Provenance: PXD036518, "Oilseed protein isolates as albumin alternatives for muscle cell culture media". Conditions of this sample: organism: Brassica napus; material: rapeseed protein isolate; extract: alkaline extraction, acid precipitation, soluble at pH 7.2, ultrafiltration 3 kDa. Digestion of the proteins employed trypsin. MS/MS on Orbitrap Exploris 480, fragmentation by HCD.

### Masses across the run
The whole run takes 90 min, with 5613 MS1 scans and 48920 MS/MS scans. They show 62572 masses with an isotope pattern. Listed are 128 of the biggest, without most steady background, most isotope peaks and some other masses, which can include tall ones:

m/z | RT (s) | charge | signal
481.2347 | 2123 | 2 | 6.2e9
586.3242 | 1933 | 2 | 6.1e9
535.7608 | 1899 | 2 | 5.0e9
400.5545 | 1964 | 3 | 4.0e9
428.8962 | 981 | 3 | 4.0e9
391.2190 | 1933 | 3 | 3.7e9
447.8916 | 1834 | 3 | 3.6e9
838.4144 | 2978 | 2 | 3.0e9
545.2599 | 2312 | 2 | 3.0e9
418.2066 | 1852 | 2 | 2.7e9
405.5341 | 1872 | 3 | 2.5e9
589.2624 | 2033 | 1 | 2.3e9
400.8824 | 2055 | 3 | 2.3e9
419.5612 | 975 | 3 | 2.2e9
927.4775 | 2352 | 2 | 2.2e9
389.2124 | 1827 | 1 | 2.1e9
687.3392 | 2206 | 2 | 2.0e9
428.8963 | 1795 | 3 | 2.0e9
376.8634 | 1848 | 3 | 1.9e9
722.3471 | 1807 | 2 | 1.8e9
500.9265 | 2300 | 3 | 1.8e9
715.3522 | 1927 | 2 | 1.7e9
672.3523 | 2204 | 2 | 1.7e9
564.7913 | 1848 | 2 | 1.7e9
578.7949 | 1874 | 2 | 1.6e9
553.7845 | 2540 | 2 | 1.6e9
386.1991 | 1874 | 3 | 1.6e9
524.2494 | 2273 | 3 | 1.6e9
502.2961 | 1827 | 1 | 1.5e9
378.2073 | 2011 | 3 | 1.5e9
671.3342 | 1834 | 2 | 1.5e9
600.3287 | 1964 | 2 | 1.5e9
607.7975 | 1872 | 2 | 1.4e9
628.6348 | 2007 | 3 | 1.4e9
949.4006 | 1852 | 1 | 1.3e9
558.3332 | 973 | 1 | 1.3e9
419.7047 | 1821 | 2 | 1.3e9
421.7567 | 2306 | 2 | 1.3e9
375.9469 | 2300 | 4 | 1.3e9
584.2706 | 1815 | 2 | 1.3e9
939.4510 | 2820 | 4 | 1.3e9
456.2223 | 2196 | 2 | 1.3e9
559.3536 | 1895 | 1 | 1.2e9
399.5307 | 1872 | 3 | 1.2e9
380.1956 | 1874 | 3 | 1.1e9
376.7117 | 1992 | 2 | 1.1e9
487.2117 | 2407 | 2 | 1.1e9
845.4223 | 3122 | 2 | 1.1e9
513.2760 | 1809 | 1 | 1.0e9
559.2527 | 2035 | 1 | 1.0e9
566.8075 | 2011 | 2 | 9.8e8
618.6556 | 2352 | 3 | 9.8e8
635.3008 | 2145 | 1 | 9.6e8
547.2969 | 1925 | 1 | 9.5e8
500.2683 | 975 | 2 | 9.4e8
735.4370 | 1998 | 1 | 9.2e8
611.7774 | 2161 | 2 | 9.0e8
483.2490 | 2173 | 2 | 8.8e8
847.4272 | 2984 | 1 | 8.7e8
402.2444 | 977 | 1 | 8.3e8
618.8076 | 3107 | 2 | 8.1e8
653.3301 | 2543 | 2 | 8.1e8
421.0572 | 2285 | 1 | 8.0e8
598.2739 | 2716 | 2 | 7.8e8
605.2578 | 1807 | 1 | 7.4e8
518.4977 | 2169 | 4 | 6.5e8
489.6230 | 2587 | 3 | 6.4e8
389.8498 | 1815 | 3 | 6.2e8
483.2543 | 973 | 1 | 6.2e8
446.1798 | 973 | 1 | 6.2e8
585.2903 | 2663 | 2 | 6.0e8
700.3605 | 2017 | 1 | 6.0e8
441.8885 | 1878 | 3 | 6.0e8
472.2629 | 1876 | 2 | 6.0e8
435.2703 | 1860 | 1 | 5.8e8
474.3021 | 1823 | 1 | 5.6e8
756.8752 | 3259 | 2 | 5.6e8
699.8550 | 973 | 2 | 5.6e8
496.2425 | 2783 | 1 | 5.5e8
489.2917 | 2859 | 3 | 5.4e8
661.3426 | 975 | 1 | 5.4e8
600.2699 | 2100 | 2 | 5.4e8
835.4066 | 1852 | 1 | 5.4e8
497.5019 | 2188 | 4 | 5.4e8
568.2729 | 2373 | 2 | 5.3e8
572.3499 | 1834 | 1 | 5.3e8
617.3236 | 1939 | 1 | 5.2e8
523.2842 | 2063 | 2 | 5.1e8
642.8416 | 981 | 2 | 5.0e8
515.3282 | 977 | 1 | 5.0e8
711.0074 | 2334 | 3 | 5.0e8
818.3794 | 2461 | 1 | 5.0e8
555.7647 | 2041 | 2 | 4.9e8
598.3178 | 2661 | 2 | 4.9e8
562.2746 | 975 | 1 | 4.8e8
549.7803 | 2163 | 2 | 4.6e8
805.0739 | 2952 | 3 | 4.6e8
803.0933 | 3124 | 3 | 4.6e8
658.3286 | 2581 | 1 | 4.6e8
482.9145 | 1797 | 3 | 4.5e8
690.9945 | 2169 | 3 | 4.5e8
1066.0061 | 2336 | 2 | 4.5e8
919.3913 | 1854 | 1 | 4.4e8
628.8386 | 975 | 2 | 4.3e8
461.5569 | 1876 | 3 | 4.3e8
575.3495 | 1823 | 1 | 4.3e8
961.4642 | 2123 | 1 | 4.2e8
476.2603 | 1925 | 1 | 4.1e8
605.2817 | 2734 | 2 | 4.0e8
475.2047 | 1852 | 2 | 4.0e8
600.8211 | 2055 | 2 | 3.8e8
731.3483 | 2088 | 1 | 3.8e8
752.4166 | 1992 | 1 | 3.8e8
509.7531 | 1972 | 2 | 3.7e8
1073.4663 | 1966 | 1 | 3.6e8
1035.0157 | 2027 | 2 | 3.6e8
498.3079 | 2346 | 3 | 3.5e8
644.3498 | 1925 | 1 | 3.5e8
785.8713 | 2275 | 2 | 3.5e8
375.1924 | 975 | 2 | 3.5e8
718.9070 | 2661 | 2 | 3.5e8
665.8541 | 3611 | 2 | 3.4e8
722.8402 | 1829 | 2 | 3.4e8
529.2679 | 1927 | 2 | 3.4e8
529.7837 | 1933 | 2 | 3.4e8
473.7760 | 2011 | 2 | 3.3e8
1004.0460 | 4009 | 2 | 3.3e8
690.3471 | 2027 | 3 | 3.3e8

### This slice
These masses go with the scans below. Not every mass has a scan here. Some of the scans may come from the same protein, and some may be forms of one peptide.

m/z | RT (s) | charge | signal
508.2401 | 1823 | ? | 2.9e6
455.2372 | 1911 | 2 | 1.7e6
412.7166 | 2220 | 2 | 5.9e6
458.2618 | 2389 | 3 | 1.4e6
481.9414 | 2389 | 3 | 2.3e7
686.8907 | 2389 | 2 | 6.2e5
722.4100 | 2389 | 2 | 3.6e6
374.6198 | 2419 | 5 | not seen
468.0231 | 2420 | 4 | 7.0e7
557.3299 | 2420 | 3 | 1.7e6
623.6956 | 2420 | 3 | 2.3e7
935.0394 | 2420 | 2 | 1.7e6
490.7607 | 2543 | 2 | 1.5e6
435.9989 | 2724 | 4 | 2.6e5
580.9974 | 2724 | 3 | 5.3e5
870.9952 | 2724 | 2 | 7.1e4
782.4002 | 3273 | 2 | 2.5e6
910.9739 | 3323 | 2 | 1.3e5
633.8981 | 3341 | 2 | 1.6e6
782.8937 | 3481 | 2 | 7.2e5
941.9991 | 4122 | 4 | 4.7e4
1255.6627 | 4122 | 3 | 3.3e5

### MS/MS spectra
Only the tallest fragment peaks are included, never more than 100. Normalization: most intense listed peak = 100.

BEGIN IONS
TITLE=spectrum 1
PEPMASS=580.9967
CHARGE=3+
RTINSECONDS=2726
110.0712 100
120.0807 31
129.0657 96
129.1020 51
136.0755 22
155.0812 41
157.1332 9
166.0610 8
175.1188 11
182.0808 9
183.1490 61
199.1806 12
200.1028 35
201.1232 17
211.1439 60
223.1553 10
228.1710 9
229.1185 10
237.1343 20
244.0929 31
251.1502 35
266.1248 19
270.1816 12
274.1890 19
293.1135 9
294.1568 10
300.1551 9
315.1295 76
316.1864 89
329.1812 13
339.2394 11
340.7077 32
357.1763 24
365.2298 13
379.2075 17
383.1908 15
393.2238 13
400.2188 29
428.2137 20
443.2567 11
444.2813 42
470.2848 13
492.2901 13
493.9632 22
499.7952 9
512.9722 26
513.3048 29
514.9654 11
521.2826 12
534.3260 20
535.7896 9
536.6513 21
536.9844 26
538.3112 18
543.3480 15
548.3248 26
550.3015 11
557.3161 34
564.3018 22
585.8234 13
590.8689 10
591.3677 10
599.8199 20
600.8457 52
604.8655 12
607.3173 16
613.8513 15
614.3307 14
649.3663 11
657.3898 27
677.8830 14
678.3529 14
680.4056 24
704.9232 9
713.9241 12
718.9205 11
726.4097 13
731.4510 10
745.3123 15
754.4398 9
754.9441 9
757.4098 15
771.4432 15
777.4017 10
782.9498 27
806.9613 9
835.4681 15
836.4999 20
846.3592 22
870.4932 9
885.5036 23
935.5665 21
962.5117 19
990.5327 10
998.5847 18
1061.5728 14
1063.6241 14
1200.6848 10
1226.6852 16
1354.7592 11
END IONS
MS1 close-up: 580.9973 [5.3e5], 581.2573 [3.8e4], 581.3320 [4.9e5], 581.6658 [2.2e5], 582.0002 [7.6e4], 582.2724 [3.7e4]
Proposed sequence: AGADILHQVGVHVKPIS
Estimated confidence: firm
Other contenders: none
Source protein: Jacalin-type lectin domain-containing protein (HID58_002894, A0ABQ8ENJ6)
Peak labels: 110.0712 [imm(H)], 129.0657 [b2], 200.1028 [b3], 201.1232 [y2-H2O], 244.0929 [int(GAD)], 294.1568 [int(GVH)], 300.1551 [int(ADI)], 315.1295 [b4], 316.1864 [y3], 339.2394 [int(KPI)], 340.7077 [y6++], 357.1763 [int(GADI)], 365.2298 [int(HVK)], 379.2075 [int(LHQ)], 393.2238 [int(VGVH)], 400.2188 [a5], 428.2137 [b5], 444.2813 [y4], 492.2901 [int(ILHQ)], 538.3112 [y15+++], 543.3480 [y5], 557.3161 [y16+++], 599.8199 [b12++], 600.8457 [y11++], 657.3898 [y12++], 678.3529 [b7], 680.4056 [y6], 704.9232 [y13-H2O++], 713.9241 [y13++], 771.4432 [y14++], 806.9613 [y15++], 835.4681 [y16++], 836.4999 [y8], 935.5665 [y9], 962.5117 [b10], 1061.5728 [b11], 1063.6241 [y10], 1200.6848 [y11]

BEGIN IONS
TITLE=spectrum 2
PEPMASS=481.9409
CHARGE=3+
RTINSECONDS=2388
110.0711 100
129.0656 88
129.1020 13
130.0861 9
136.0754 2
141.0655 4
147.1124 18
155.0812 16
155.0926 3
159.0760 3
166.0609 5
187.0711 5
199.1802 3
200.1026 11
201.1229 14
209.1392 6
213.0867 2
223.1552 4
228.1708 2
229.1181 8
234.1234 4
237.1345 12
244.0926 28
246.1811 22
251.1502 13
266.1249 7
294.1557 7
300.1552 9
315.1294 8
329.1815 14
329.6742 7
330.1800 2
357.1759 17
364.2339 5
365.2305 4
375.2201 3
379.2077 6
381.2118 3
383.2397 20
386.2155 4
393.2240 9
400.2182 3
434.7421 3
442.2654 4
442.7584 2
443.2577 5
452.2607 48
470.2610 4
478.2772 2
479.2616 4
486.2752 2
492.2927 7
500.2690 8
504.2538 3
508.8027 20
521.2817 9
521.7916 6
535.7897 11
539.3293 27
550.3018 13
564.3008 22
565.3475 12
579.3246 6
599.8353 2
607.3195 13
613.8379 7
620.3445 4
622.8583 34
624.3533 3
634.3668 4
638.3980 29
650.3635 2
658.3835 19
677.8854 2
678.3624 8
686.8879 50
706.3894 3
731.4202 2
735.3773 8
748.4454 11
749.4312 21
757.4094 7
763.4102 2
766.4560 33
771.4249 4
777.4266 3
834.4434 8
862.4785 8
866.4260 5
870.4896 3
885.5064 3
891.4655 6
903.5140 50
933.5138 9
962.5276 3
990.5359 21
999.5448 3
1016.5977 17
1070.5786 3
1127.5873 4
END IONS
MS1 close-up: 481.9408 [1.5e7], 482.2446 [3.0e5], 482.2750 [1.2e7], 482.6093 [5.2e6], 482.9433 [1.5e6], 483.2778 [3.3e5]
Compared with scan 1, the neutral mass is about 297.17 Da lighter. The peaks in common include scan 1's b2, b3, b4 and b7. Shifted by that mass: that scan's y4 to 147.1124 (y1 here), y5 to 246.1811 (y2 here), y6 to 383.2397 (y3 here), y8 to 539.3293 (y5 here), y9 to 638.3980 (y6 here).
Proposed sequence: AGADILHQVGVHVK
Estimated confidence: firm
Other contenders: none
Source protein: Jacalin-type lectin domain-containing protein (HID58_002894, A0ABQ8ENJ6)
Peak labels: 110.0711 [imm(H)], 129.0656 [b2], 129.1020 [y1-H2O], 130.0861 [y1-NH3], 147.1124 [y1], 159.0760 [int(AD-CO)], 187.0711 [int(AD)], 200.1026 [b3], 201.1229 [int(DI-CO)], 209.1392 [int(VH-CO)], 223.1552 [int(LH-CO)], 228.1708 [y2-H2O], 229.1181 [int(DI)], 237.1345 [int(VH)], 244.0926 [int(GAD)], 246.1811 [y2], 251.1502 [int(LH)], 266.1249 [int(HQ)], 294.1557 [int(GVH)], 300.1552 [int(ADI)], 315.1294 [b4], 357.1759 [int(GADI)], 364.2339 [int(ILH)], 365.2305 [y3-H2O], 375.2201 [y7-NH3++], 379.2077 [int(LHQ)], 383.2397 [y3], 393.2240 [int(VGVH)], 452.2607 [y8++], 478.2772 [int(LHQV)], 479.2616 [int(DILH)], 492.2927 [int(ILHQ)], 508.8027 [y9++], 539.3293 [y5], 565.3475 [y10++], 622.8583 [y11++], 638.3980 [y6], 650.3635 [a7], 658.3835 [y12++], 677.8854 [y13-H2O++], 678.3624 [b7], 686.8879 [y13++], 749.4312 [y7-NH3], 766.4560 [y7], 903.5140 [y8], 1016.5977 [y9]

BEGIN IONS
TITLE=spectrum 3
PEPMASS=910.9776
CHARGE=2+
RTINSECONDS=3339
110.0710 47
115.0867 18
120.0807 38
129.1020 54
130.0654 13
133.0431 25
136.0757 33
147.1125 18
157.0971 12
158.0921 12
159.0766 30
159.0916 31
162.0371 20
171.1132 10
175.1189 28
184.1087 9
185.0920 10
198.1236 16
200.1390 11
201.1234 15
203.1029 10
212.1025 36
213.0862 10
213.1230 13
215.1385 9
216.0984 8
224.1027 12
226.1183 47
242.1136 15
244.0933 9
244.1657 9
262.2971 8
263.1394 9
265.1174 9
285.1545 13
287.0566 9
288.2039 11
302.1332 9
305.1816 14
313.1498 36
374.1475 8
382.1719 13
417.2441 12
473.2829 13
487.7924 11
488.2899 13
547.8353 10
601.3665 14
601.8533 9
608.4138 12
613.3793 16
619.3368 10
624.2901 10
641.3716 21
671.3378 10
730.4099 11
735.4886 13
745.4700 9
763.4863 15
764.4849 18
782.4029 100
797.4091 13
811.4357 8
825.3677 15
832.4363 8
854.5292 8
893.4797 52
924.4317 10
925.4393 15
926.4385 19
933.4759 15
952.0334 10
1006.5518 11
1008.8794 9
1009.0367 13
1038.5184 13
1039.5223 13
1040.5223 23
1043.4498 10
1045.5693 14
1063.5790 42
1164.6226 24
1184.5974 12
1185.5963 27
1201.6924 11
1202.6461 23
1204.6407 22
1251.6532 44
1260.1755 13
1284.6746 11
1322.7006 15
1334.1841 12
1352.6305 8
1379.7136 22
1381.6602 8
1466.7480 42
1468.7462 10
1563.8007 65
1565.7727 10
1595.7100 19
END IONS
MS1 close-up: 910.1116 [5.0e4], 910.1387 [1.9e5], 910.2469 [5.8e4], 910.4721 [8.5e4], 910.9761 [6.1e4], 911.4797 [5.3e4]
Proposed sequence: SAVPSGASTGIYEALELR
Estimated confidence: firm
Other contenders: none
Source protein: phosphopyruvate hydratase (DARMORV10_C06P48140.1, A0A816QUB1)
Peak labels: 136.0757 [imm(Y)], 158.0921 [y1-NH3], 159.0766 [b2], 175.1189 [y1], 216.0984 [int(SGA)], 224.1027 [int(PSG-H2O)], 242.1136 [int(PSG)], 288.2039 [y2], 313.1498 [int(PSGA)], 417.2441 [y3], 601.3665 [y5], 730.4099 [y6], 782.4029 [y15++], 893.4797 [y7], 1006.5518 [y8], 1045.5693 [y9-H2O], 1063.5790 [y9], 1164.6226 [y10], 1251.6532 [y11], 1322.7006 [y12], 1379.7136 [y13], 1466.7480 [y14], 1563.8007 [y15]

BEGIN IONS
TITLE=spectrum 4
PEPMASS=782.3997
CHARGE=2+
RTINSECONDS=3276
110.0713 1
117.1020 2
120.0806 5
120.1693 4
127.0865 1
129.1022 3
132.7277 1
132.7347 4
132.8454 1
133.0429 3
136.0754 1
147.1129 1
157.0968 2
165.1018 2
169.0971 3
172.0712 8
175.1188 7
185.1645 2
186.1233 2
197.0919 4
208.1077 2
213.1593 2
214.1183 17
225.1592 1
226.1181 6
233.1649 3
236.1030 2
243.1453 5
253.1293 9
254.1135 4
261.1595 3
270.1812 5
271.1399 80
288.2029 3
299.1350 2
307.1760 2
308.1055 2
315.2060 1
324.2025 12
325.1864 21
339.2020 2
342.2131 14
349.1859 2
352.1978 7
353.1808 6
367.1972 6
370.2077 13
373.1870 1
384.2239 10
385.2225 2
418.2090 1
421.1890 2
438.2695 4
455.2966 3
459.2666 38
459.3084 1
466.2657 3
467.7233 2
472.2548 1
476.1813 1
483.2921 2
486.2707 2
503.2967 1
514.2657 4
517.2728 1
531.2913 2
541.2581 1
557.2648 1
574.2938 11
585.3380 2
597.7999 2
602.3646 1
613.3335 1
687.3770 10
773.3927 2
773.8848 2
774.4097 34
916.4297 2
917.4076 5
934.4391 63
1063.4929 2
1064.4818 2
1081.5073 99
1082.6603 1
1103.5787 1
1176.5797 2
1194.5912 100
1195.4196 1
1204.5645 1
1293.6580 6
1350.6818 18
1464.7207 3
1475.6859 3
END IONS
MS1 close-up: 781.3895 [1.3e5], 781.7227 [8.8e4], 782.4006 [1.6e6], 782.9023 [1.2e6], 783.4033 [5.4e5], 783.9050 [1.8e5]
Proposed sequence: VNGVLFC[+57.0215]SLDGNLR
Estimated confidence: firm
Other contenders: none
Source protein: hypothetical protein (BnaA02g13680D, A0A078FEA2)
Peak labels: 120.0806 [imm(F)], 129.1022 [int(GV-CO)], 133.0429 [imm(C(cam))], 157.0968 [int(GV)], 172.0712 [int(NG)], 175.1188 [y1], 185.1645 [int(VL-CO)], 186.1233 [a2], 197.0919 [b2-NH3], 213.1593 [int(VL)], 214.1183 [b2], 233.1649 [int(LF-CO)], 243.1453 [a3], 253.1293 [b3-H2O], 254.1135 [b3-NH3], 261.1595 [int(LF)], 270.1812 [int(GVL)], 271.1399 [b3], 288.2029 [y2], 308.1055 [int(FC[+57.0215])], 342.2131 [a4], 352.1978 [b4-H2O], 353.1808 [b4-NH3], 370.2077 [b4], 384.2239 [int(NGVL)], 385.2225 [y3-NH3], 421.1890 [int(LFC[+57.0215])], 455.2966 [a5], 459.2666 [y4], 466.2657 [b5-NH3], 467.7233 [y8++], 476.1813 [int(C[+57.0215]SLD)], 483.2921 [b5], 541.2581 [y9++], 557.2648 [y5-NH3], 574.2938 [y5], 597.7999 [y10++], 613.3335 [b6-NH3], 687.3770 [y6], 773.3927 [p-H2O++], 773.8848 [p-NH3++], 774.4097 [y7], 916.4297 [y8-H2O], 917.4076 [y8-NH3], 934.4391 [y8], 1063.4929 [y9-H2O], 1064.4818 [y9-NH3], 1081.5073 [y9], 1176.5797 [y10-H2O], 1194.5912 [y10], 1293.6580 [y11], 1350.6818 [y12], 1464.7207 [y13]

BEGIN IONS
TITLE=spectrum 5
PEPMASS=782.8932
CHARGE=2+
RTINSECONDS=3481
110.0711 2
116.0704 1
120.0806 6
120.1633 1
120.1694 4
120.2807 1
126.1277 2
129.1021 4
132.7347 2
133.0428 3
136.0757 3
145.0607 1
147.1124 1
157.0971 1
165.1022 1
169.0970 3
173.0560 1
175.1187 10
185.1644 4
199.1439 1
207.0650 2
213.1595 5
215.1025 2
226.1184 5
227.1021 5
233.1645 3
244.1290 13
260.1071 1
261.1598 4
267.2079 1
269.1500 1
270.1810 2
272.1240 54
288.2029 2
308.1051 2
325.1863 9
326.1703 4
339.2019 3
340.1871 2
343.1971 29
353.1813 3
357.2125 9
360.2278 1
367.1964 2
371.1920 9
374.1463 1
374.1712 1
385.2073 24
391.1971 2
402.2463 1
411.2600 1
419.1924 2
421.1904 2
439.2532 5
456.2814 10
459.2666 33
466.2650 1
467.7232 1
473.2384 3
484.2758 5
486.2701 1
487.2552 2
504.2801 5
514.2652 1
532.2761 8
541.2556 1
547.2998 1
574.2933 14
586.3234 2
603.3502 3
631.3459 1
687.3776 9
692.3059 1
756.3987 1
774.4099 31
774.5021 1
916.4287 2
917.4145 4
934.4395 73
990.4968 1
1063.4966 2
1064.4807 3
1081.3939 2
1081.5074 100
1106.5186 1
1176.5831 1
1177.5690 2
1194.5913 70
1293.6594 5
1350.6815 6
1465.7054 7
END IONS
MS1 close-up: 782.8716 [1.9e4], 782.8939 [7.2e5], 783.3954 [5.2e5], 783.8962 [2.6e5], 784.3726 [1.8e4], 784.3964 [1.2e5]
Against scan 4, this peptide measures about 0.99 Da heavier. The peaks in common include scan 4's y7, y8, y8++, y9, y9++, y10, y11 and y12. Shifted by that mass: scan 4's b2 to 215.1025, b3 to 272.1240, b4 to 371.1920, b5 to 484.2758, y13 to 1465.7054.
Proposed sequence: VN[+0.9840]GVLFC[+57.0215]SLDGNLR
Estimated confidence: firm
Other contenders: none
Source protein: hypothetical protein (BnaA02g13680D, A0A078FEA2)
Peak labels: 120.0806 [imm(F)], 129.1021 [int(GV-CO)], 133.0428 [imm(C(cam))], 145.0607 [int(N[+0.9840]G-CO)], 157.0971 [int(GV)], 173.0560 [int(N[+0.9840]G)], 175.1187 [y1], 185.1644 [int(VL-CO)], 213.1595 [int(VL)], 215.1025 [b2], 233.1645 [int(LF-CO)], 244.1290 [a3], 261.1598 [int(LF)], 270.1810 [int(GVL)], 272.1240 [b3], 288.2029 [y2], 308.1051 [int(FC[+57.0215])], 343.1971 [a4], 353.1813 [b4-H2O], 360.2278 [int(VLF)], 371.1920 [b4], 385.2073 [int(N[+0.9840]GVL)], 402.2463 [y3], 421.1904 [int(LFC[+57.0215])], 456.2814 [a5], 459.2666 [y4], 466.2650 [b5-H2O], 467.7232 [y8++], 484.2758 [b5], 541.2556 [y9++], 574.2933 [y5], 603.3502 [a6], 631.3459 [b6], 687.3776 [y6], 756.3987 [y7-H2O], 774.4099 [y7], 916.4287 [y8-H2O], 917.4145 [y8-NH3], 934.4395 [y8], 1063.4966 [y9-H2O], 1064.4807 [y9-NH3], 1081.5074 [y9], 1106.5186 [b10], 1176.5831 [y10-H2O], 1177.5690 [y10-NH3], 1194.5913 [y10], 1293.6594 [y11], 1350.6815 [y12], 1465.7054 [y13]

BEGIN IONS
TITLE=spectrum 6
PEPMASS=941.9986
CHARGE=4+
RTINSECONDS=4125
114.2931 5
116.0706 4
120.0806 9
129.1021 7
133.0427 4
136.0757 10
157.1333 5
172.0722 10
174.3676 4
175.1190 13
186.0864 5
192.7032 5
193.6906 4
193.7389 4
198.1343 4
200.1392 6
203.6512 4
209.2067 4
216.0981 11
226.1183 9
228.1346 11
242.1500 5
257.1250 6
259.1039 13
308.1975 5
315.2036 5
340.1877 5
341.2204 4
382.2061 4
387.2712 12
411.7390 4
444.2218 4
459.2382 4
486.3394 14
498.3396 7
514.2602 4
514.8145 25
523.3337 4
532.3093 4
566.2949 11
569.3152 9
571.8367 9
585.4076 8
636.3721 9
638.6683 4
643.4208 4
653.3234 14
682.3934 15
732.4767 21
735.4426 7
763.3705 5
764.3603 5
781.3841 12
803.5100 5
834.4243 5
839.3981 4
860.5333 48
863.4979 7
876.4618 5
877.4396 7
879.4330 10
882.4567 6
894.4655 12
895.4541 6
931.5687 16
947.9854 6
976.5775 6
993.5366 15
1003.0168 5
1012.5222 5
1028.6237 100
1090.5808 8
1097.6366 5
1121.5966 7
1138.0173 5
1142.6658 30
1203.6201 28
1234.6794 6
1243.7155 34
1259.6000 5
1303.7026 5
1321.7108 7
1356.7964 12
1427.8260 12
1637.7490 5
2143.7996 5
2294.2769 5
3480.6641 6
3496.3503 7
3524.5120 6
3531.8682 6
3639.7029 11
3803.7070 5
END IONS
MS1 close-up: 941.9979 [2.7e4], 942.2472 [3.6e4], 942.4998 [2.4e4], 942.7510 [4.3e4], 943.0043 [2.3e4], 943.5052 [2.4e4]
Proposed sequence: GNSPPLSGAIVQLSC[+57.0215]AGSQTNLGQALTNPAGAFVVLVR
Estimated confidence: firm
Other contenders: none
Source protein: hypothetical protein (BnaA02g13680D, A0A078FEA2)
Peak labels: 120.0806 [imm(F)], 133.0427 [imm(C(cam))], 172.0722 [b2], 175.1190 [y1], 186.0864 [int(GQ)], 200.1392 [int(VQ-CO)], 216.0981 [int(SQ)], 226.1183 [int(PAG)], 228.1346 [int(VQ)], 242.1500 [int(QL)], 257.1250 [int(GQA)], 259.1039 [b3], 308.1975 [int(PPL)], 341.2204 [int(IVQ)], 387.2712 [y3], 444.2218 [int(PAGAF)], 486.3394 [y4], 514.8145 [y10++], 566.2949 [b6], 571.8367 [y11++], 585.4076 [y5], 653.3234 [b7], 732.4767 [y6], 763.3705 [b9-H2O], 764.3603 [b9-NH3], 781.3841 [b9], 803.5100 [y7], 860.5333 [y8], 863.4979 [y17++], 876.4618 [b10-H2O], 877.4396 [b10-NH3], 894.4655 [b10], 931.5687 [y9], 993.5366 [b11], 1028.6237 [y10], 1121.5966 [b12], 1142.6658 [y11], 1234.6794 [b13], 1243.7155 [y12], 1303.7026 [b14-H2O], 1321.7108 [b14], 1356.7964 [y13], 1427.8260 [y14]

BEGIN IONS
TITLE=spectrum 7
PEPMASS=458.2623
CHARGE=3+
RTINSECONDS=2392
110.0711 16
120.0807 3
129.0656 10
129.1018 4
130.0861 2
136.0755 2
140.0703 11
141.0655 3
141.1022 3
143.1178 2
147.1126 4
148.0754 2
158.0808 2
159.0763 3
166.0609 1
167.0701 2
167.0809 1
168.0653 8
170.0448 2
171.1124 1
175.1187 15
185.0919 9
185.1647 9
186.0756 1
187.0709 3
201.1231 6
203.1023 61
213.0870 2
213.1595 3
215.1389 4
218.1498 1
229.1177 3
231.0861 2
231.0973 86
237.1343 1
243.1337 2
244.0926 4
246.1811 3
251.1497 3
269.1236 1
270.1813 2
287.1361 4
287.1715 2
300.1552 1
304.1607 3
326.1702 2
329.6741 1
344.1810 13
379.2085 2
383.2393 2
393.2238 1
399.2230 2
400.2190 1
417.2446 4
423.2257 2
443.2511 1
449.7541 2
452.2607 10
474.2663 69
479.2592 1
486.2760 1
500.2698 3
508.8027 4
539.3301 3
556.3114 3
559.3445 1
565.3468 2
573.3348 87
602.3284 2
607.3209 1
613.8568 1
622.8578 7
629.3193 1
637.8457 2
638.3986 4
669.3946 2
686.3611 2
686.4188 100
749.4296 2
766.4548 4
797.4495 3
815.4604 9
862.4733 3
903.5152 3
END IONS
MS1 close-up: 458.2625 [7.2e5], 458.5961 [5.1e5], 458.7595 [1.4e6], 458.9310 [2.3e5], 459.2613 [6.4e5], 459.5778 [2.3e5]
Compared with scan 2, this peptide measures about 71.04 Da lighter. The two peak together, so the shorter may have broken off the longer in the ion source. Shared peaks include scan 2's y5, y6, y7, y8, y8++, y9++, y10++ and y11++. Moved by the same mass: scan 2's b3 to 129.0656 (b2 here), b4 to 244.0926 (b3 here), b7 to 607.3209 (b6 here).
Proposed sequence: GADILHQVGVHVK
Estimated confidence: good
Other contenders: none
Source protein: Jacalin-type lectin domain-containing protein (HID58_002894, A0ABQ8ENJ6)
Peak labels: 110.0711 [imm(H)], 129.0656 [b2], 129.1018 [y1-H2O], 130.0861 [y1-NH3], 147.1126 [y1], 244.0926 [b3], 246.1811 [y2], 304.1607 [b6++], 383.2393 [y3], 452.2607 [y8++], 508.8027 [y9++], 539.3301 [y5], 565.3468 [y10++], 607.3209 [b6], 613.8568 [y11-H2O++], 622.8578 [y11++], 638.3986 [y6], 749.4296 [y7-NH3], 766.4548 [y7], 903.5152 [y8]

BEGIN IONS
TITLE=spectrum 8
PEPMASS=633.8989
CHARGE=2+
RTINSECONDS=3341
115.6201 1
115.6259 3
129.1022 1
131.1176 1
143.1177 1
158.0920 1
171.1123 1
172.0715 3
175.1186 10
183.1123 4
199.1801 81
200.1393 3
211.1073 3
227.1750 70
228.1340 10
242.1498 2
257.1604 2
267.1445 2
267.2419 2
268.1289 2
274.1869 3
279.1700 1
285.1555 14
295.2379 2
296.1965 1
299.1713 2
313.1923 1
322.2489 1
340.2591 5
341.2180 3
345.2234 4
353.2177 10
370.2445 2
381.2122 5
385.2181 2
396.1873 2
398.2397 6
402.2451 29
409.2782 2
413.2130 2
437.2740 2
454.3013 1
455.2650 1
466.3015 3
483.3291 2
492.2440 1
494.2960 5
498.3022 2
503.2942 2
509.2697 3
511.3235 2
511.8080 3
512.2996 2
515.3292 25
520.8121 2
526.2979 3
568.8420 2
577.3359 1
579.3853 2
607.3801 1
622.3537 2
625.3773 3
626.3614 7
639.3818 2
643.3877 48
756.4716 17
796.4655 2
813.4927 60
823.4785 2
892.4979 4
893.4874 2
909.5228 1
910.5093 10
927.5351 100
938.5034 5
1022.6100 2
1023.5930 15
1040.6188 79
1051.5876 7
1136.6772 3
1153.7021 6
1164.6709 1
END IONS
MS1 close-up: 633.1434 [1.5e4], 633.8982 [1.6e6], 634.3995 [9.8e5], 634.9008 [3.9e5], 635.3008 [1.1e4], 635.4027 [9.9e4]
Proposed sequence: LLLNGLQIGAVR
Estimated confidence: firm
Other contenders: none
Source protein: hypothetical protein (BnaA02g13680D, A0A078FEA2)
Peak labels: 143.1177 [int(GL-CO)], 158.0920 [y1-NH3], 171.1123 [int(GL)], 172.0715 [int(NG)], 175.1186 [y1], 199.1801 [a2], 200.1393 [int(LN-CO)], 227.1750 [b2], 228.1340 [int(LN)], 242.1498 [int(LQ)], 257.1604 [y2-NH3], 274.1869 [y2], 285.1555 [int(LNG)], 299.1713 [int(GLQ)], 322.2489 [b3-H2O], 340.2591 [b3], 341.2180 [int(LLN)], 345.2234 [y3], 385.2181 [y4-NH3], 398.2397 [int(LLNG)], 402.2451 [y4], 413.2130 [int(NGLQ)], 437.2740 [b4-NH3], 454.3013 [b4], 483.3291 [a5], 494.2960 [b5-NH3], 498.3022 [y5-NH3], 511.3235 [b5], 512.2996 [y10-NH3++], 515.3292 [y5], 520.8121 [y10++], 568.8420 [y11-NH3++], 607.3801 [b6-NH3], 626.3614 [y6-NH3], 643.3877 [y6], 756.4716 [y7], 796.4655 [y8-NH3], 813.4927 [y8], 910.5093 [y9-NH3], 927.5351 [y9], 1023.5930 [y10-NH3], 1040.6188 [y10], 1136.6772 [y11-NH3], 1153.7021 [y11]

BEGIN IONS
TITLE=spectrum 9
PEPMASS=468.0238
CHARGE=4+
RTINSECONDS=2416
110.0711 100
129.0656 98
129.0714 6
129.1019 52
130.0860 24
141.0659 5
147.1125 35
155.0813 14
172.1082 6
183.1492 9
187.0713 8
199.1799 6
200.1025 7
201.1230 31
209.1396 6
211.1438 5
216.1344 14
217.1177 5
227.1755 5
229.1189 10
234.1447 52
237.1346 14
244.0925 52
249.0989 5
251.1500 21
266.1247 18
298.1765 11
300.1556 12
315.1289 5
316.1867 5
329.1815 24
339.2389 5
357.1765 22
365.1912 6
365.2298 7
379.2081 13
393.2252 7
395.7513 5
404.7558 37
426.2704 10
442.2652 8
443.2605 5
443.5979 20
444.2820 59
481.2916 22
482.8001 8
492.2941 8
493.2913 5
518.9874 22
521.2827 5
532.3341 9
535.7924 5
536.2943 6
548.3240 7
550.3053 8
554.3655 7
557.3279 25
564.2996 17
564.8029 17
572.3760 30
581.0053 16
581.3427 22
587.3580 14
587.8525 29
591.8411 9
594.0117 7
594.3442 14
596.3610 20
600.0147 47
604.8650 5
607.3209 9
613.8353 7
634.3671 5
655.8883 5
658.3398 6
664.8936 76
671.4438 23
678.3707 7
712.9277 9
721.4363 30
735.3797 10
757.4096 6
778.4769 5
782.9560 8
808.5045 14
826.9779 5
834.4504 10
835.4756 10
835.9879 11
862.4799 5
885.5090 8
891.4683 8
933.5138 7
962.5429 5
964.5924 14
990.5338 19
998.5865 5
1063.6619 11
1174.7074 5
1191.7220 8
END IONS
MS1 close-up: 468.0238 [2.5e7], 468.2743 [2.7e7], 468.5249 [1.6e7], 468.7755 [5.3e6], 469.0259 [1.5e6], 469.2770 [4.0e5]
Compared with scan 1, this peptide measures about 128.10 Da heavier. Recurring here: scan 1's b2, b3 and b4. Shifted by that mass, divided by the ion's charge: that scan's y3 to 444.2820 (y4 here), y4 to 572.3760 (y5 here), y5 to 671.4438 (y6 here), y6 to 808.5045 (y7 here), y6++ to 404.7558 (y7++ here).
Proposed sequence: AGADILHQVGVHVKPISK
Estimated confidence: firm
Other contenders: none
Source protein: Jacalin-type lectin domain-containing protein (HID58_002894, A0ABQ8ENJ6)
Peak labels: 110.0711 [imm(H)], 129.0656 [b2], 129.1019 [y1-H2O], 130.0860 [y1-NH3], 147.1125 [y1], 172.1082 [a3], 183.1492 [int(PI-CO)], 187.0713 [int(AD)], 199.1799 [int(IL-CO)], 200.1025 [b3], 201.1230 [int(IS)], 209.1396 [int(VH-CO)], 211.1438 [int(PI)], 216.1344 [y2-H2O], 217.1177 [y2-NH3], 227.1755 [int(IL)], 229.1189 [int(DI)], 234.1447 [y2], 237.1346 [int(VH)], 244.0925 [int(GAD)], 251.1500 [int(LH)], 266.1247 [int(HQ)], 298.1765 [int(PIS)], 300.1556 [int(ADI)], 315.1289 [b4], 339.2389 [int(KPI)], 357.1765 [int(GADI)], 365.1912 [int(HQV)], 365.2298 [int(HVK)], 379.2081 [int(LHQ)], 393.2252 [int(VGVH)], 395.7513 [y7-H2O++], 404.7558 [y7++], 426.2704 [y4-H2O], 443.5979 [y12+++], 444.2820 [y4], 481.2916 [y13+++], 482.8001 [y9++], 492.2941 [int(ILHQ)], 518.9874 [y14+++], 532.3341 [y10++], 554.3655 [y5-H2O], 557.3279 [y15+++], 572.3760 [y5], 581.0053 [y16+++], 581.3427 [y16+++ M+1], 587.3580 [y11-H2O++], 587.8525 [y11-NH3++], 596.3610 [y11++], 600.0147 [y17+++], 655.8883 [y12-H2O++], 664.8936 [y12++], 671.4438 [y6], 712.9277 [y13-NH3++], 721.4363 [y13++], 808.5045 [y7], 826.9779 [y15-NH3++], 964.5924 [y9], 1063.6619 [y10], 1191.7220 [y11]

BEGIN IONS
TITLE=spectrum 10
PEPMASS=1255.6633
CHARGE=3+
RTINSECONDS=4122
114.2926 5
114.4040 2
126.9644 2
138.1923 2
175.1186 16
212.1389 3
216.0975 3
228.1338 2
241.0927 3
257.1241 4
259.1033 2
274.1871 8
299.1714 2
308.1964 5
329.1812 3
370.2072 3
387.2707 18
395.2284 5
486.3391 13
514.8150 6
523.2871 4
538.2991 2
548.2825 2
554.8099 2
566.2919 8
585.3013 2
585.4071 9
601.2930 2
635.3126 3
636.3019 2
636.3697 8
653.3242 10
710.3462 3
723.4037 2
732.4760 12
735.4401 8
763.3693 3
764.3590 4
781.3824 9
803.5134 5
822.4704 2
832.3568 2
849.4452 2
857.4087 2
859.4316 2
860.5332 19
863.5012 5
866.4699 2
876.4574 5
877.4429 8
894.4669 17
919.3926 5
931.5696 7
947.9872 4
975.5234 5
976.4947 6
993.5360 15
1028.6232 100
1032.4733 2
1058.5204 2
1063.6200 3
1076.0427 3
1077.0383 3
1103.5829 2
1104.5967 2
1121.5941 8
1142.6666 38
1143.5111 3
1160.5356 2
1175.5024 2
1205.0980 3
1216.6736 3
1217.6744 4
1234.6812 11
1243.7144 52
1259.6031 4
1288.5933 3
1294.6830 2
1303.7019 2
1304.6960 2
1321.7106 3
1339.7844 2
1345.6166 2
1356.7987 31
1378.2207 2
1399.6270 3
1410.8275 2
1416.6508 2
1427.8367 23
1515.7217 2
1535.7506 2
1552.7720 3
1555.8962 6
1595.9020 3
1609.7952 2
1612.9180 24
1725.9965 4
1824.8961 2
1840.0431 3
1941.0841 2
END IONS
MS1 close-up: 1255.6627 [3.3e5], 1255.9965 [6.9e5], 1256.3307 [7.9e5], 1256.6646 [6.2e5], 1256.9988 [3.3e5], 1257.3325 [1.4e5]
The same neutral mass as scan 6, in a different charge state and at about the same time. Shared peaks include scan 6's y9, y10, y10++, y11, y12, y13, y14 and y17++.
Proposed sequence: GNSPPLSGAIVQLSC[+57.0215]AGSQTNLGQALTNPAGAFVVLVR
Estimated confidence: firm
Other contenders: none
Source protein: hypothetical protein (BnaA02g13680D, A0A078FEA2)
Peak labels: 175.1186 [y1], 216.0975 [int(SQ)], 228.1338 [int(VQ)], 241.0927 [b3-H2O], 257.1241 [int(GQA)], 259.1033 [b3], 274.1871 [y2], 299.1714 [int(LGQ)], 308.1964 [int(PPL)], 329.1812 [int(QLS)], 370.2072 [int(LGQA)], 387.2707 [y3], 395.2284 [int(SPPL)], 486.3391 [y4], 514.8150 [y10++], 523.2871 [int(PPLSGA)], 538.2991 [a6], 548.2825 [b6-H2O], 566.2919 [b6], 585.4071 [y5], 635.3126 [b7-H2O], 636.3019 [b7-NH3], 653.3242 [b7], 710.3462 [b8], 732.4760 [y6], 763.3693 [b9-H2O], 764.3590 [b9-NH3], 781.3824 [b9], 803.5134 [y7], 860.5332 [y8], 863.5012 [y17++], 866.4699 [a10], 876.4574 [b10-H2O], 877.4429 [b10-NH3], 894.4669 [b10], 931.5696 [y9], 975.5234 [b11-H2O], 993.5360 [b11], 1028.6232 [y10], 1103.5829 [b12-H2O], 1121.5941 [b12], 1142.6666 [y11], 1216.6736 [b13-H2O], 1234.6812 [b13], 1243.7144 [y12], 1303.7019 [b14-H2O], 1304.6960 [b14-H2O M+1], 1321.7106 [b14], 1356.7987 [y13], 1378.2207 [y27-NH3++], 1427.8367 [y14], 1535.7506 [b16-NH3], 1552.7720 [b16], 1555.8962 [y15], 1595.9020 [y16-NH3], 1609.7952 [b17], 1612.9180 [y16], 1725.9965 [y17], 1824.8961 [b19], 1840.0431 [y18], 1941.0841 [y19]

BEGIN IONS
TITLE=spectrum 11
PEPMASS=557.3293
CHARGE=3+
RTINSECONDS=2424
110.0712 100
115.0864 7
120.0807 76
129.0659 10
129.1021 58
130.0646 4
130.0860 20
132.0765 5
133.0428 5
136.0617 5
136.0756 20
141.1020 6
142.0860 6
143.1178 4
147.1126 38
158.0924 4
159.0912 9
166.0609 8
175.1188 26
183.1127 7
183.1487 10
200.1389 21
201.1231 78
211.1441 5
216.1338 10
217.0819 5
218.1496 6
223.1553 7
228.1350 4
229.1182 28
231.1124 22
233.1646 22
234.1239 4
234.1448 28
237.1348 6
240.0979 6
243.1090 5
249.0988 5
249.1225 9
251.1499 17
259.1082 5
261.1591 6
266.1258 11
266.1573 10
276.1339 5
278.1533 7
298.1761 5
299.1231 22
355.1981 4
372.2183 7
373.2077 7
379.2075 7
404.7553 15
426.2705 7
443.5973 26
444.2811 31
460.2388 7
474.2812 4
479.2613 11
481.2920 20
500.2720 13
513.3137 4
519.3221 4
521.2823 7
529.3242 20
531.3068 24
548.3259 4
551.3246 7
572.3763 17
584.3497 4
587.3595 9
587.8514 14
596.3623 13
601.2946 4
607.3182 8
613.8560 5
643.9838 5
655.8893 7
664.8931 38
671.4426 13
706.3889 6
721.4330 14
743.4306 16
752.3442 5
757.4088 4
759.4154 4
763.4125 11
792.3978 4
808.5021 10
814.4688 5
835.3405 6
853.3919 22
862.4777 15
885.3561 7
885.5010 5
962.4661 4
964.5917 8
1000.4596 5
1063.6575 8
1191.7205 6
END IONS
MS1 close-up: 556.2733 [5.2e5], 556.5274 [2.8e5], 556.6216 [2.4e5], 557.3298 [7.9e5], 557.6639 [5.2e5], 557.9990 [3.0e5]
Relative to scan 9, the neutral mass is about 199.10 Da lighter. The two peak together, so the shorter may have broken off the longer in the ion source. Recurring here: that scan's y9, y10, y11, y11++, y12++, y12+++, y13++ and y13+++.
Proposed sequence: DILHQVGVHVKPISK
Estimated confidence: firm
Other contenders: none
Source protein: Jacalin-type lectin domain-containing protein (HID58_002894, A0ABQ8ENJ6)
Peak labels: 110.0712 [imm(H)], 129.1021 [y1-H2O], 130.0860 [y1-NH3], 147.1126 [y1], 183.1487 [int(PI-CO)], 200.1389 [int(QV-CO)], 201.1231 [a2], 211.1441 [int(PI)], 216.1338 [y2-H2O], 223.1553 [int(LH-CO)], 228.1350 [int(QV)], 229.1182 [b2], 234.1448 [y2], 237.1348 [int(VH)], 251.1499 [int(LH)], 266.1258 [int(HQ)], 298.1761 [int(PIS)], 379.2075 [int(LHQ)], 404.7553 [y7++], 426.2705 [y4-H2O], 443.5973 [y12+++], 444.2811 [y4], 479.2613 [b4], 481.2920 [y13+++], 500.2720 [b9++], 551.3246 [p-H2O+++], 572.3763 [y5], 587.3595 [y11-H2O++], 587.8514 [y11-NH3++], 596.3623 [y11++], 607.3182 [b5], 613.8560 [b11++], 655.8893 [y12-H2O++], 664.8931 [y12++], 671.4426 [y6], 706.3889 [b6], 721.4330 [y13++], 763.4125 [b7], 808.5021 [y7], 862.4777 [b8], 964.5917 [y9], 1063.6575 [y10], 1191.7205 [y11]

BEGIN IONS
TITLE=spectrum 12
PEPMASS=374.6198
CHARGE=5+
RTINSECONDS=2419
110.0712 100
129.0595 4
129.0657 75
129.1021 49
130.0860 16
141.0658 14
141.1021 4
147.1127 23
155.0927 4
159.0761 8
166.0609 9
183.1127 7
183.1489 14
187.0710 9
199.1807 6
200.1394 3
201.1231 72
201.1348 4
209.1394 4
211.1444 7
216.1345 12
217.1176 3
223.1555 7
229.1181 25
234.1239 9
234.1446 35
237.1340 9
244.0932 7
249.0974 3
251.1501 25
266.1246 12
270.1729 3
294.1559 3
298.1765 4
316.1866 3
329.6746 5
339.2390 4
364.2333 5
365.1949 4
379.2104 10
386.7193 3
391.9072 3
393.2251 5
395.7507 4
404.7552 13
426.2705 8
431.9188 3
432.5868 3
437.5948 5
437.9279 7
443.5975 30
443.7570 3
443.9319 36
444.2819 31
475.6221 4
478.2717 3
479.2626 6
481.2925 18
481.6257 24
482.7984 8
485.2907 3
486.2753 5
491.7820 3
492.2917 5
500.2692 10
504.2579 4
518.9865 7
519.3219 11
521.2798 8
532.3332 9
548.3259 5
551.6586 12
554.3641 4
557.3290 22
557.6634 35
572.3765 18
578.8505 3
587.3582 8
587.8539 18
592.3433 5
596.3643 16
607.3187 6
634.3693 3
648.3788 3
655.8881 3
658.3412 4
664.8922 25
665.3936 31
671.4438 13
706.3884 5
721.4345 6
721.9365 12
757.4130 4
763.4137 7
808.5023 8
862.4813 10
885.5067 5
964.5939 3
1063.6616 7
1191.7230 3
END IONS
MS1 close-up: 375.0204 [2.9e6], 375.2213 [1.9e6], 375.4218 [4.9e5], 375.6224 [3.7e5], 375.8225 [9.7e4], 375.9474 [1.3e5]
Same neutral mass as scan 9, in a different charge state and at about the same time. Shared peaks include that scan's y11, y11++, y12++, y12+++, y13++, y13+++, y14+++ and y15+++.
Proposed sequence: AGADILHQVGVHVKPISK
Estimated confidence: firm
Other contenders: none
Source protein: Jacalin-type lectin domain-containing protein (HID58_002894, A0ABQ8ENJ6)
Peak labels: 110.0712 [imm(H)], 129.0657 [b2], 129.1021 [y1-H2O], 130.0860 [y1-NH3], 147.1127 [y1], 159.0761 [int(AD-CO)], 183.1127 [int(IS-H2O)], 183.1489 [int(PI-CO)], 187.0710 [int(AD)], 201.1231 [int(IS)], 209.1394 [int(VH-CO)], 211.1444 [int(PI)], 216.1345 [y2-H2O], 217.1176 [y2-NH3], 223.1555 [int(LH-CO)], 229.1181 [int(DI)], 234.1446 [y2], 237.1340 [int(VH)], 244.0932 [int(GAD)], 251.1501 [int(LH)], 266.1246 [int(HQ)], 270.1729 [y7+++], 294.1559 [int(GVH)], 298.1765 [int(PIS)], 339.2390 [int(KPI)], 364.2333 [int(ILH)], 365.1949 [int(HQV)], 379.2104 [int(LHQ)], 393.2251 [int(VGVH)], 395.7507 [y7-H2O++], 404.7552 [y7++], 426.2705 [y4-H2O], 443.5975 [y12+++], 443.9319 [y12+++ M+1], 444.2819 [y4], 479.2626 [int(DILH)], 481.2925 [y13+++], 481.6257 [y13+++ M+1], 482.7984 [y9++], 492.2917 [int(ILHQ)], 518.9865 [y14+++], 519.3219 [y14+++ M+1], 532.3332 [y10++], 554.3641 [y5-H2O], 557.3290 [y15+++], 557.6634 [y15+++ M+1], 572.3765 [y5], 587.3582 [y11-H2O++], 587.8539 [y11-NH3++], 596.3643 [y11++], 655.8881 [y12-H2O++], 664.8922 [y12++], 665.3936 [y12++ M+1], 671.4438 [y6], 721.4345 [y13++], 808.5023 [y7], 964.5939 [y9], 1063.6616 [y10], 1191.7230 [y11]

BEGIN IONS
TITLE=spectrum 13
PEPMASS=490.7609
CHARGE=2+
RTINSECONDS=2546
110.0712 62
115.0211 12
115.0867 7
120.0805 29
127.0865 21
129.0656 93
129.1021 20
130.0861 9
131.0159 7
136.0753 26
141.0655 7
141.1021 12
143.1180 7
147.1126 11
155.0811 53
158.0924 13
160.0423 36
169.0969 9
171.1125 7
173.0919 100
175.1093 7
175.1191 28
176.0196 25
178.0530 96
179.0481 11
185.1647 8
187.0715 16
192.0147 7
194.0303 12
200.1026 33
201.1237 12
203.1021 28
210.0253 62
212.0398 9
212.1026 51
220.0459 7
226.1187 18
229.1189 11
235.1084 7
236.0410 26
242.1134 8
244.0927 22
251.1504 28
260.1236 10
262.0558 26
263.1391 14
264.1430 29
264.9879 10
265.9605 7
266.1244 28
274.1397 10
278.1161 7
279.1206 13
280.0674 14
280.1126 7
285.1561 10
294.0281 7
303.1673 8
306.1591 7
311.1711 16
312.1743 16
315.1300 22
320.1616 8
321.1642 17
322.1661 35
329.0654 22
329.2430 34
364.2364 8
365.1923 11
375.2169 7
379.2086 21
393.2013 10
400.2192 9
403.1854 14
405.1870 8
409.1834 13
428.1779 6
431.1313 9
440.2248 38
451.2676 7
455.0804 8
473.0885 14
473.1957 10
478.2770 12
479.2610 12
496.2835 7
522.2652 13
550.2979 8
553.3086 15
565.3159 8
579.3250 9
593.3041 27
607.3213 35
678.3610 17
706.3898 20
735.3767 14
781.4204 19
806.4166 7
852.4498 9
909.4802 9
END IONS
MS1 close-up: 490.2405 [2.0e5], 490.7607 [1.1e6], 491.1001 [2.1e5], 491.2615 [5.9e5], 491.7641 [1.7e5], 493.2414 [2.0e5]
Compared with scan 2, the neutral mass is about 463.29 Da lighter. Shared peaks include scan 2's b2, b3, b4 and b7. Moved by the same mass: that scan's y6 to 175.1093 (y2 here), y7 to 303.1673 (y3 here), y8 to 440.2248 (y4 here), y9 to 553.3086 (y5 here).
Proposed sequence: AGADILHQVG
Estimated confidence: firm
Other contenders: none
Source protein: Jacalin-type lectin domain-containing protein (HID58_002894, A0ABQ8ENJ6)
Peak labels: 110.0712 [imm(H)], 129.0656 [b2], 175.1093 [y2], 200.1026 [b3], 285.1561 [y3-H2O], 303.1673 [y3], 315.1300 [b4], 440.2248 [y4], 553.3086 [y5], 678.3610 [b7], 781.4204 [y7], 806.4166 [b8], 852.4498 [y8], 909.4802 [y9]

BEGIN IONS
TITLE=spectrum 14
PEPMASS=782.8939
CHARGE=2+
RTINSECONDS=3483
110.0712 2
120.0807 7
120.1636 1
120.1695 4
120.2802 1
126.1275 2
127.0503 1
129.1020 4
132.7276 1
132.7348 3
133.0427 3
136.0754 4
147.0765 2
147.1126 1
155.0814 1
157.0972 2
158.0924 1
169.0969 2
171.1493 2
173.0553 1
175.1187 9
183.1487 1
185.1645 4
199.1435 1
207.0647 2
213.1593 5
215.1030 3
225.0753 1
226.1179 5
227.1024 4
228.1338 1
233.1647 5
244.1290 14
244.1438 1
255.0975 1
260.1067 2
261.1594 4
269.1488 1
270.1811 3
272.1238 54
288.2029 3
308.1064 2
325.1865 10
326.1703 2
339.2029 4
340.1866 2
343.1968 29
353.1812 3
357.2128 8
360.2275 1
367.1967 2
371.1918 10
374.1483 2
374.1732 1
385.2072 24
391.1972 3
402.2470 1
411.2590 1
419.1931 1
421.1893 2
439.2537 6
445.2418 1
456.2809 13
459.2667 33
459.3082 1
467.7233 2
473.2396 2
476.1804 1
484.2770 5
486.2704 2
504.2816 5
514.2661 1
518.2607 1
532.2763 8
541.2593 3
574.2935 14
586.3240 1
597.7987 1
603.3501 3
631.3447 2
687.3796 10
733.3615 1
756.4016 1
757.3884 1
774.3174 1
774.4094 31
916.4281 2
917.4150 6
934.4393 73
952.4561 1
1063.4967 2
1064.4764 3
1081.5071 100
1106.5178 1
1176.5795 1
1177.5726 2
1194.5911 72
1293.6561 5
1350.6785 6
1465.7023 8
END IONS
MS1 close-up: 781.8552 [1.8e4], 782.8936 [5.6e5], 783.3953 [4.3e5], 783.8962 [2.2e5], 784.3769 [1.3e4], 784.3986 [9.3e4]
Same precursor as scan 5 and at about the same time. Shared peaks include scan 5's y8, y8++, y9, y9++, y10, y11, y12 and y13.
Proposed sequence: VN[+0.9840]GVLFC[+57.0215]SLDGNLR
Estimated confidence: firm
Other contenders: none
Source protein: hypothetical protein (BnaA02g13680D, A0A078FEA2)
Peak labels: 120.0807 [imm(F)], 129.1020 [int(GV-CO)], 133.0427 [imm(C(cam))], 157.0972 [int(GV)], 158.0924 [y1-NH3], 173.0553 [int(N[+0.9840]G)], 175.1187 [y1], 185.1645 [int(VL-CO)], 213.1593 [int(VL)], 215.1030 [b2], 228.1338 [int(NL)], 233.1647 [int(LF-CO)], 244.1290 [a3], 255.0975 [b3-NH3], 261.1594 [int(LF)], 270.1811 [int(GVL)], 272.1238 [b3], 288.2029 [y2], 308.1064 [int(FC[+57.0215])], 343.1968 [a4], 353.1812 [b4-H2O], 360.2275 [int(VLF)], 371.1918 [b4], 385.2072 [int(N[+0.9840]GVL)], 402.2470 [y3], 421.1893 [int(LFC[+57.0215])], 456.2809 [a5], 459.2667 [y4], 467.7233 [y8++], 476.1804 [int(C[+57.0215]SLD)], 484.2770 [b5], 541.2593 [y9++], 574.2935 [y5], 597.7987 [y10++], 603.3501 [a6], 631.3447 [b6], 687.3796 [y6], 733.3615 [y13++], 756.4016 [y7-H2O], 757.3884 [y7-NH3], 774.4094 [y7], 916.4281 [y8-H2O], 917.4150 [y8-NH3], 934.4393 [y8], 1063.4967 [y9-H2O], 1064.4764 [y9-NH3], 1081.5071 [y9], 1106.5178 [b10], 1176.5795 [y10-H2O], 1177.5726 [y10-NH3], 1194.5911 [y10], 1293.6561 [y11], 1350.6785 [y12], 1465.7023 [y13]

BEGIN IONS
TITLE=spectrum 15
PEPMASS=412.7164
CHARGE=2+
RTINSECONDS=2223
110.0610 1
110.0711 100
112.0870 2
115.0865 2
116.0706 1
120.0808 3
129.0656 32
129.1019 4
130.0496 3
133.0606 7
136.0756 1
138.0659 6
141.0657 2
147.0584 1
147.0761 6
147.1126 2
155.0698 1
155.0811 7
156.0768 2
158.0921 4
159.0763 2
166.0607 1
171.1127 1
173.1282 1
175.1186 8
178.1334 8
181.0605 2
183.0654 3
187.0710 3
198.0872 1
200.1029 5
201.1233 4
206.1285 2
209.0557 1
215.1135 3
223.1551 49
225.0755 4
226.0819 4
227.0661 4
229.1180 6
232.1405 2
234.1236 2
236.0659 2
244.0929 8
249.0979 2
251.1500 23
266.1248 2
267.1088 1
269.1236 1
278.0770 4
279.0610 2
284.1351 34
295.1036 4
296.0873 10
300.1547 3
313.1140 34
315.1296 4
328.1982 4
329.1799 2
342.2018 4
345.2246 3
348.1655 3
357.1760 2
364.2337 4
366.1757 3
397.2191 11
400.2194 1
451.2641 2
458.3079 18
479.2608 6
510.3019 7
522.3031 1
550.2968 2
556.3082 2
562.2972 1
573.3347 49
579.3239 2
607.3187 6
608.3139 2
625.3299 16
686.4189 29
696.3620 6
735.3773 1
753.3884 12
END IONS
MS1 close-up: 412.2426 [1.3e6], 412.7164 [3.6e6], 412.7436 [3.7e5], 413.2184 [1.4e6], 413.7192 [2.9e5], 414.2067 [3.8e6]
Compared with scan 13, the neutral mass is about 156.09 Da lighter. The peaks in common include scan 13's b2, b3 and b4. Shifted by that mass: that scan's y3 to 147.0761 (y1 here), y4 to 284.1351 (y2 here), y5 to 397.2191 (y3 here), y7 to 625.3299 (y5 here), y8 to 696.3620 (y6 here).
Proposed sequence: AGADILHQ
Estimated confidence: firm
Other contenders: none
Source protein: Jacalin-type lectin domain-containing protein (HID58_002894, A0ABQ8ENJ6)
Peak labels: 110.0711 [imm(H)], 129.0656 [b2], 130.0496 [y1-NH3], 147.0761 [y1], 200.1029 [b3], 244.0929 [int(GAD)], 266.1248 [y2-H2O], 267.1088 [y2-NH3], 284.1351 [y2], 300.1547 [int(ADI)], 315.1296 [b4], 342.2018 [int(DIL)], 357.1760 [int(GADI)], 364.2337 [int(ILH)], 397.2191 [y3], 479.2608 [int(DILH)], 510.3019 [y4], 607.3187 [y5-H2O], 625.3299 [y5], 696.3620 [y6], 735.3773 [y7-H2O], 753.3884 [y7]

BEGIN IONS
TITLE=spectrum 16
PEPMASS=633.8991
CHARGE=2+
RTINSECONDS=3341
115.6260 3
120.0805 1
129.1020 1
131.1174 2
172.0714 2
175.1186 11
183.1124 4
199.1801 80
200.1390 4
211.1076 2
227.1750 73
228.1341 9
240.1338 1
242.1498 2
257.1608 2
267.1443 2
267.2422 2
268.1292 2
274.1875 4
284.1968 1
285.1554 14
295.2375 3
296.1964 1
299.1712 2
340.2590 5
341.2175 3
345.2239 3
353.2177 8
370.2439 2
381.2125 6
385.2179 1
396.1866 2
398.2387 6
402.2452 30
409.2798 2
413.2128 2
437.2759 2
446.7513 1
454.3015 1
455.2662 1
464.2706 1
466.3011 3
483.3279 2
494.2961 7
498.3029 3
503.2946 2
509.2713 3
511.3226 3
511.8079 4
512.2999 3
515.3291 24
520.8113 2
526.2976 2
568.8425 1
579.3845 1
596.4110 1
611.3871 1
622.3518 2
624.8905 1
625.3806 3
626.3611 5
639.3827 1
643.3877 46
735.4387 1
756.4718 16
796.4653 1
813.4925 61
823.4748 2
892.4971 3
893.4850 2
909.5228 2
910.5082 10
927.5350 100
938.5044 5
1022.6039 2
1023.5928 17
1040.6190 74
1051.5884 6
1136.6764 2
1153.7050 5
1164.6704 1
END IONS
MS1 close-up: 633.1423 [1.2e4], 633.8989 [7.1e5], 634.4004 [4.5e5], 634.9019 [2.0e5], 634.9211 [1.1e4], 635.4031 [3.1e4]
The same precursor as scan 8 and at about the same time. The peaks in common include scan 8's y5, y6, y7, y8, y9, y10, y10++ and y11.
Proposed sequence: LLLNGLQIGAVR
Estimated confidence: firm
Other contenders: none
Source protein: hypothetical protein (BnaA02g13680D, A0A078FEA2)
Peak labels: 172.0714 [int(NG)], 175.1186 [y1], 199.1801 [a2], 200.1390 [int(LN-CO)], 227.1750 [b2], 228.1341 [int(LN)], 242.1498 [int(LQ)], 257.1608 [y2-NH3], 274.1875 [y2], 285.1554 [int(LNG)], 299.1712 [int(GLQ)], 340.2590 [b3], 341.2175 [int(LLN)], 345.2239 [y3], 385.2179 [y4-NH3], 398.2387 [int(LLNG)], 402.2452 [y4], 413.2128 [int(NGLQ)], 437.2759 [b4-NH3], 454.3015 [b4], 464.2706 [y9++], 483.3279 [a5], 494.2961 [b5-NH3], 498.3029 [y5-NH3], 511.3226 [b5], 512.2999 [y10-NH3++], 515.3291 [y5], 520.8113 [y10++], 568.8425 [y11-NH3++], 624.8905 [p-H2O++], 625.3806 [p-NH3++], 626.3611 [y6-NH3], 643.3877 [y6], 735.4387 [b7-NH3], 756.4718 [y7], 796.4653 [y8-NH3], 813.4925 [y8], 910.5082 [y9-NH3], 927.5350 [y9], 1023.5928 [y10-NH3], 1040.6190 [y10], 1136.6764 [y11-NH3], 1153.7050 [y11]

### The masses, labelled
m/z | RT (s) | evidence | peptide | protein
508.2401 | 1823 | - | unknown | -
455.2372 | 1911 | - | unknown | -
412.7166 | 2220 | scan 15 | AGADILHQ | Jacalin-type lectin domain-containing protein (A0ABQ8ENJ6)
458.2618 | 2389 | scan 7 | GADILHQVGVHVK | Jacalin-type lectin domain-containing protein (A0ABQ8ENJ6)
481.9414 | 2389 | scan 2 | AGADILHQVGVHVK | Jacalin-type lectin domain-containing protein (A0ABQ8ENJ6)
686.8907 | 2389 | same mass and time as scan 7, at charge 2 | GADILHQVGVHVK | Jacalin-type lectin domain-containing protein (A0ABQ8ENJ6)
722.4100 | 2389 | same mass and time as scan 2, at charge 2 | AGADILHQVGVHVK | Jacalin-type lectin domain-containing protein (A0ABQ8ENJ6)
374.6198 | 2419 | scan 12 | AGADILHQVGVHVKPISK | Jacalin-type lectin domain-containing protein (A0ABQ8ENJ6)
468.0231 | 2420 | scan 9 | AGADILHQVGVHVKPISK | Jacalin-type lectin domain-containing protein (A0ABQ8ENJ6)
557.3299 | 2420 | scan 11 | DILHQVGVHVKPISK | Jacalin-type lectin domain-containing protein (A0ABQ8ENJ6)
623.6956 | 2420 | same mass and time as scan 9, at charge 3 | AGADILHQVGVHVKPISK | Jacalin-type lectin domain-containing protein (A0ABQ8ENJ6)
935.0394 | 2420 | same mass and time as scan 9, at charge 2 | AGADILHQVGVHVKPISK | Jacalin-type lectin domain-containing protein (A0ABQ8ENJ6)
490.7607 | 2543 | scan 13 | AGADILHQVG | Jacalin-type lectin domain-containing protein (A0ABQ8ENJ6)
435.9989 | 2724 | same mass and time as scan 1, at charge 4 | AGADILHQVGVHVKPIS | Jacalin-type lectin domain-containing protein (A0ABQ8ENJ6)
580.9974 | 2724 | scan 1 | AGADILHQVGVHVKPIS | Jacalin-type lectin domain-containing protein (A0ABQ8ENJ6)
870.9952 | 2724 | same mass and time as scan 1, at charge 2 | AGADILHQVGVHVKPIS | Jacalin-type lectin domain-containing protein (A0ABQ8ENJ6)
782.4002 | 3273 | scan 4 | VNGVLFC[+57.0215]SLDGNLR | hypothetical protein (A0A078FEA2)
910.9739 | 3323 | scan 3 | SAVPSGASTGIYEALELR | phosphopyruvate hydratase (A0A816QUB1)
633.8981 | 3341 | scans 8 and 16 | LLLNGLQIGAVR | hypothetical protein (A0A078FEA2)
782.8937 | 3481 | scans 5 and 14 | VN[+0.9840]GVLFC[+57.0215]SLDGNLR | hypothetical protein (A0A078FEA2)
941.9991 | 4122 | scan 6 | GNSPPLSGAIVQLSC[+57.0215]AGSQTNLGQALTNPAGAFVVLVR | hypothetical protein (A0A078FEA2)
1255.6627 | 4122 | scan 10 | GNSPPLSGAIVQLSC[+57.0215]AGSQTNLGQALTNPAGAFVVLVR | hypothetical protein (A0A078FEA2)

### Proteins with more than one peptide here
- Scans 1, 2, 7, 9, 11, 12, 13 and 15: 7 peptides of Jacalin-type lectin domain-containing protein (HID58_002894, A0ABQ8ENJ6). These scans cover residues 443-460 of its 460 residues.
- Scans 4, 5, 6, 8, 10, 14 and 16: 3 peptides of hypothetical protein (BnaA02g13680D, A0A078FEA2). These scans cover residues 25-88 of its 150 residues.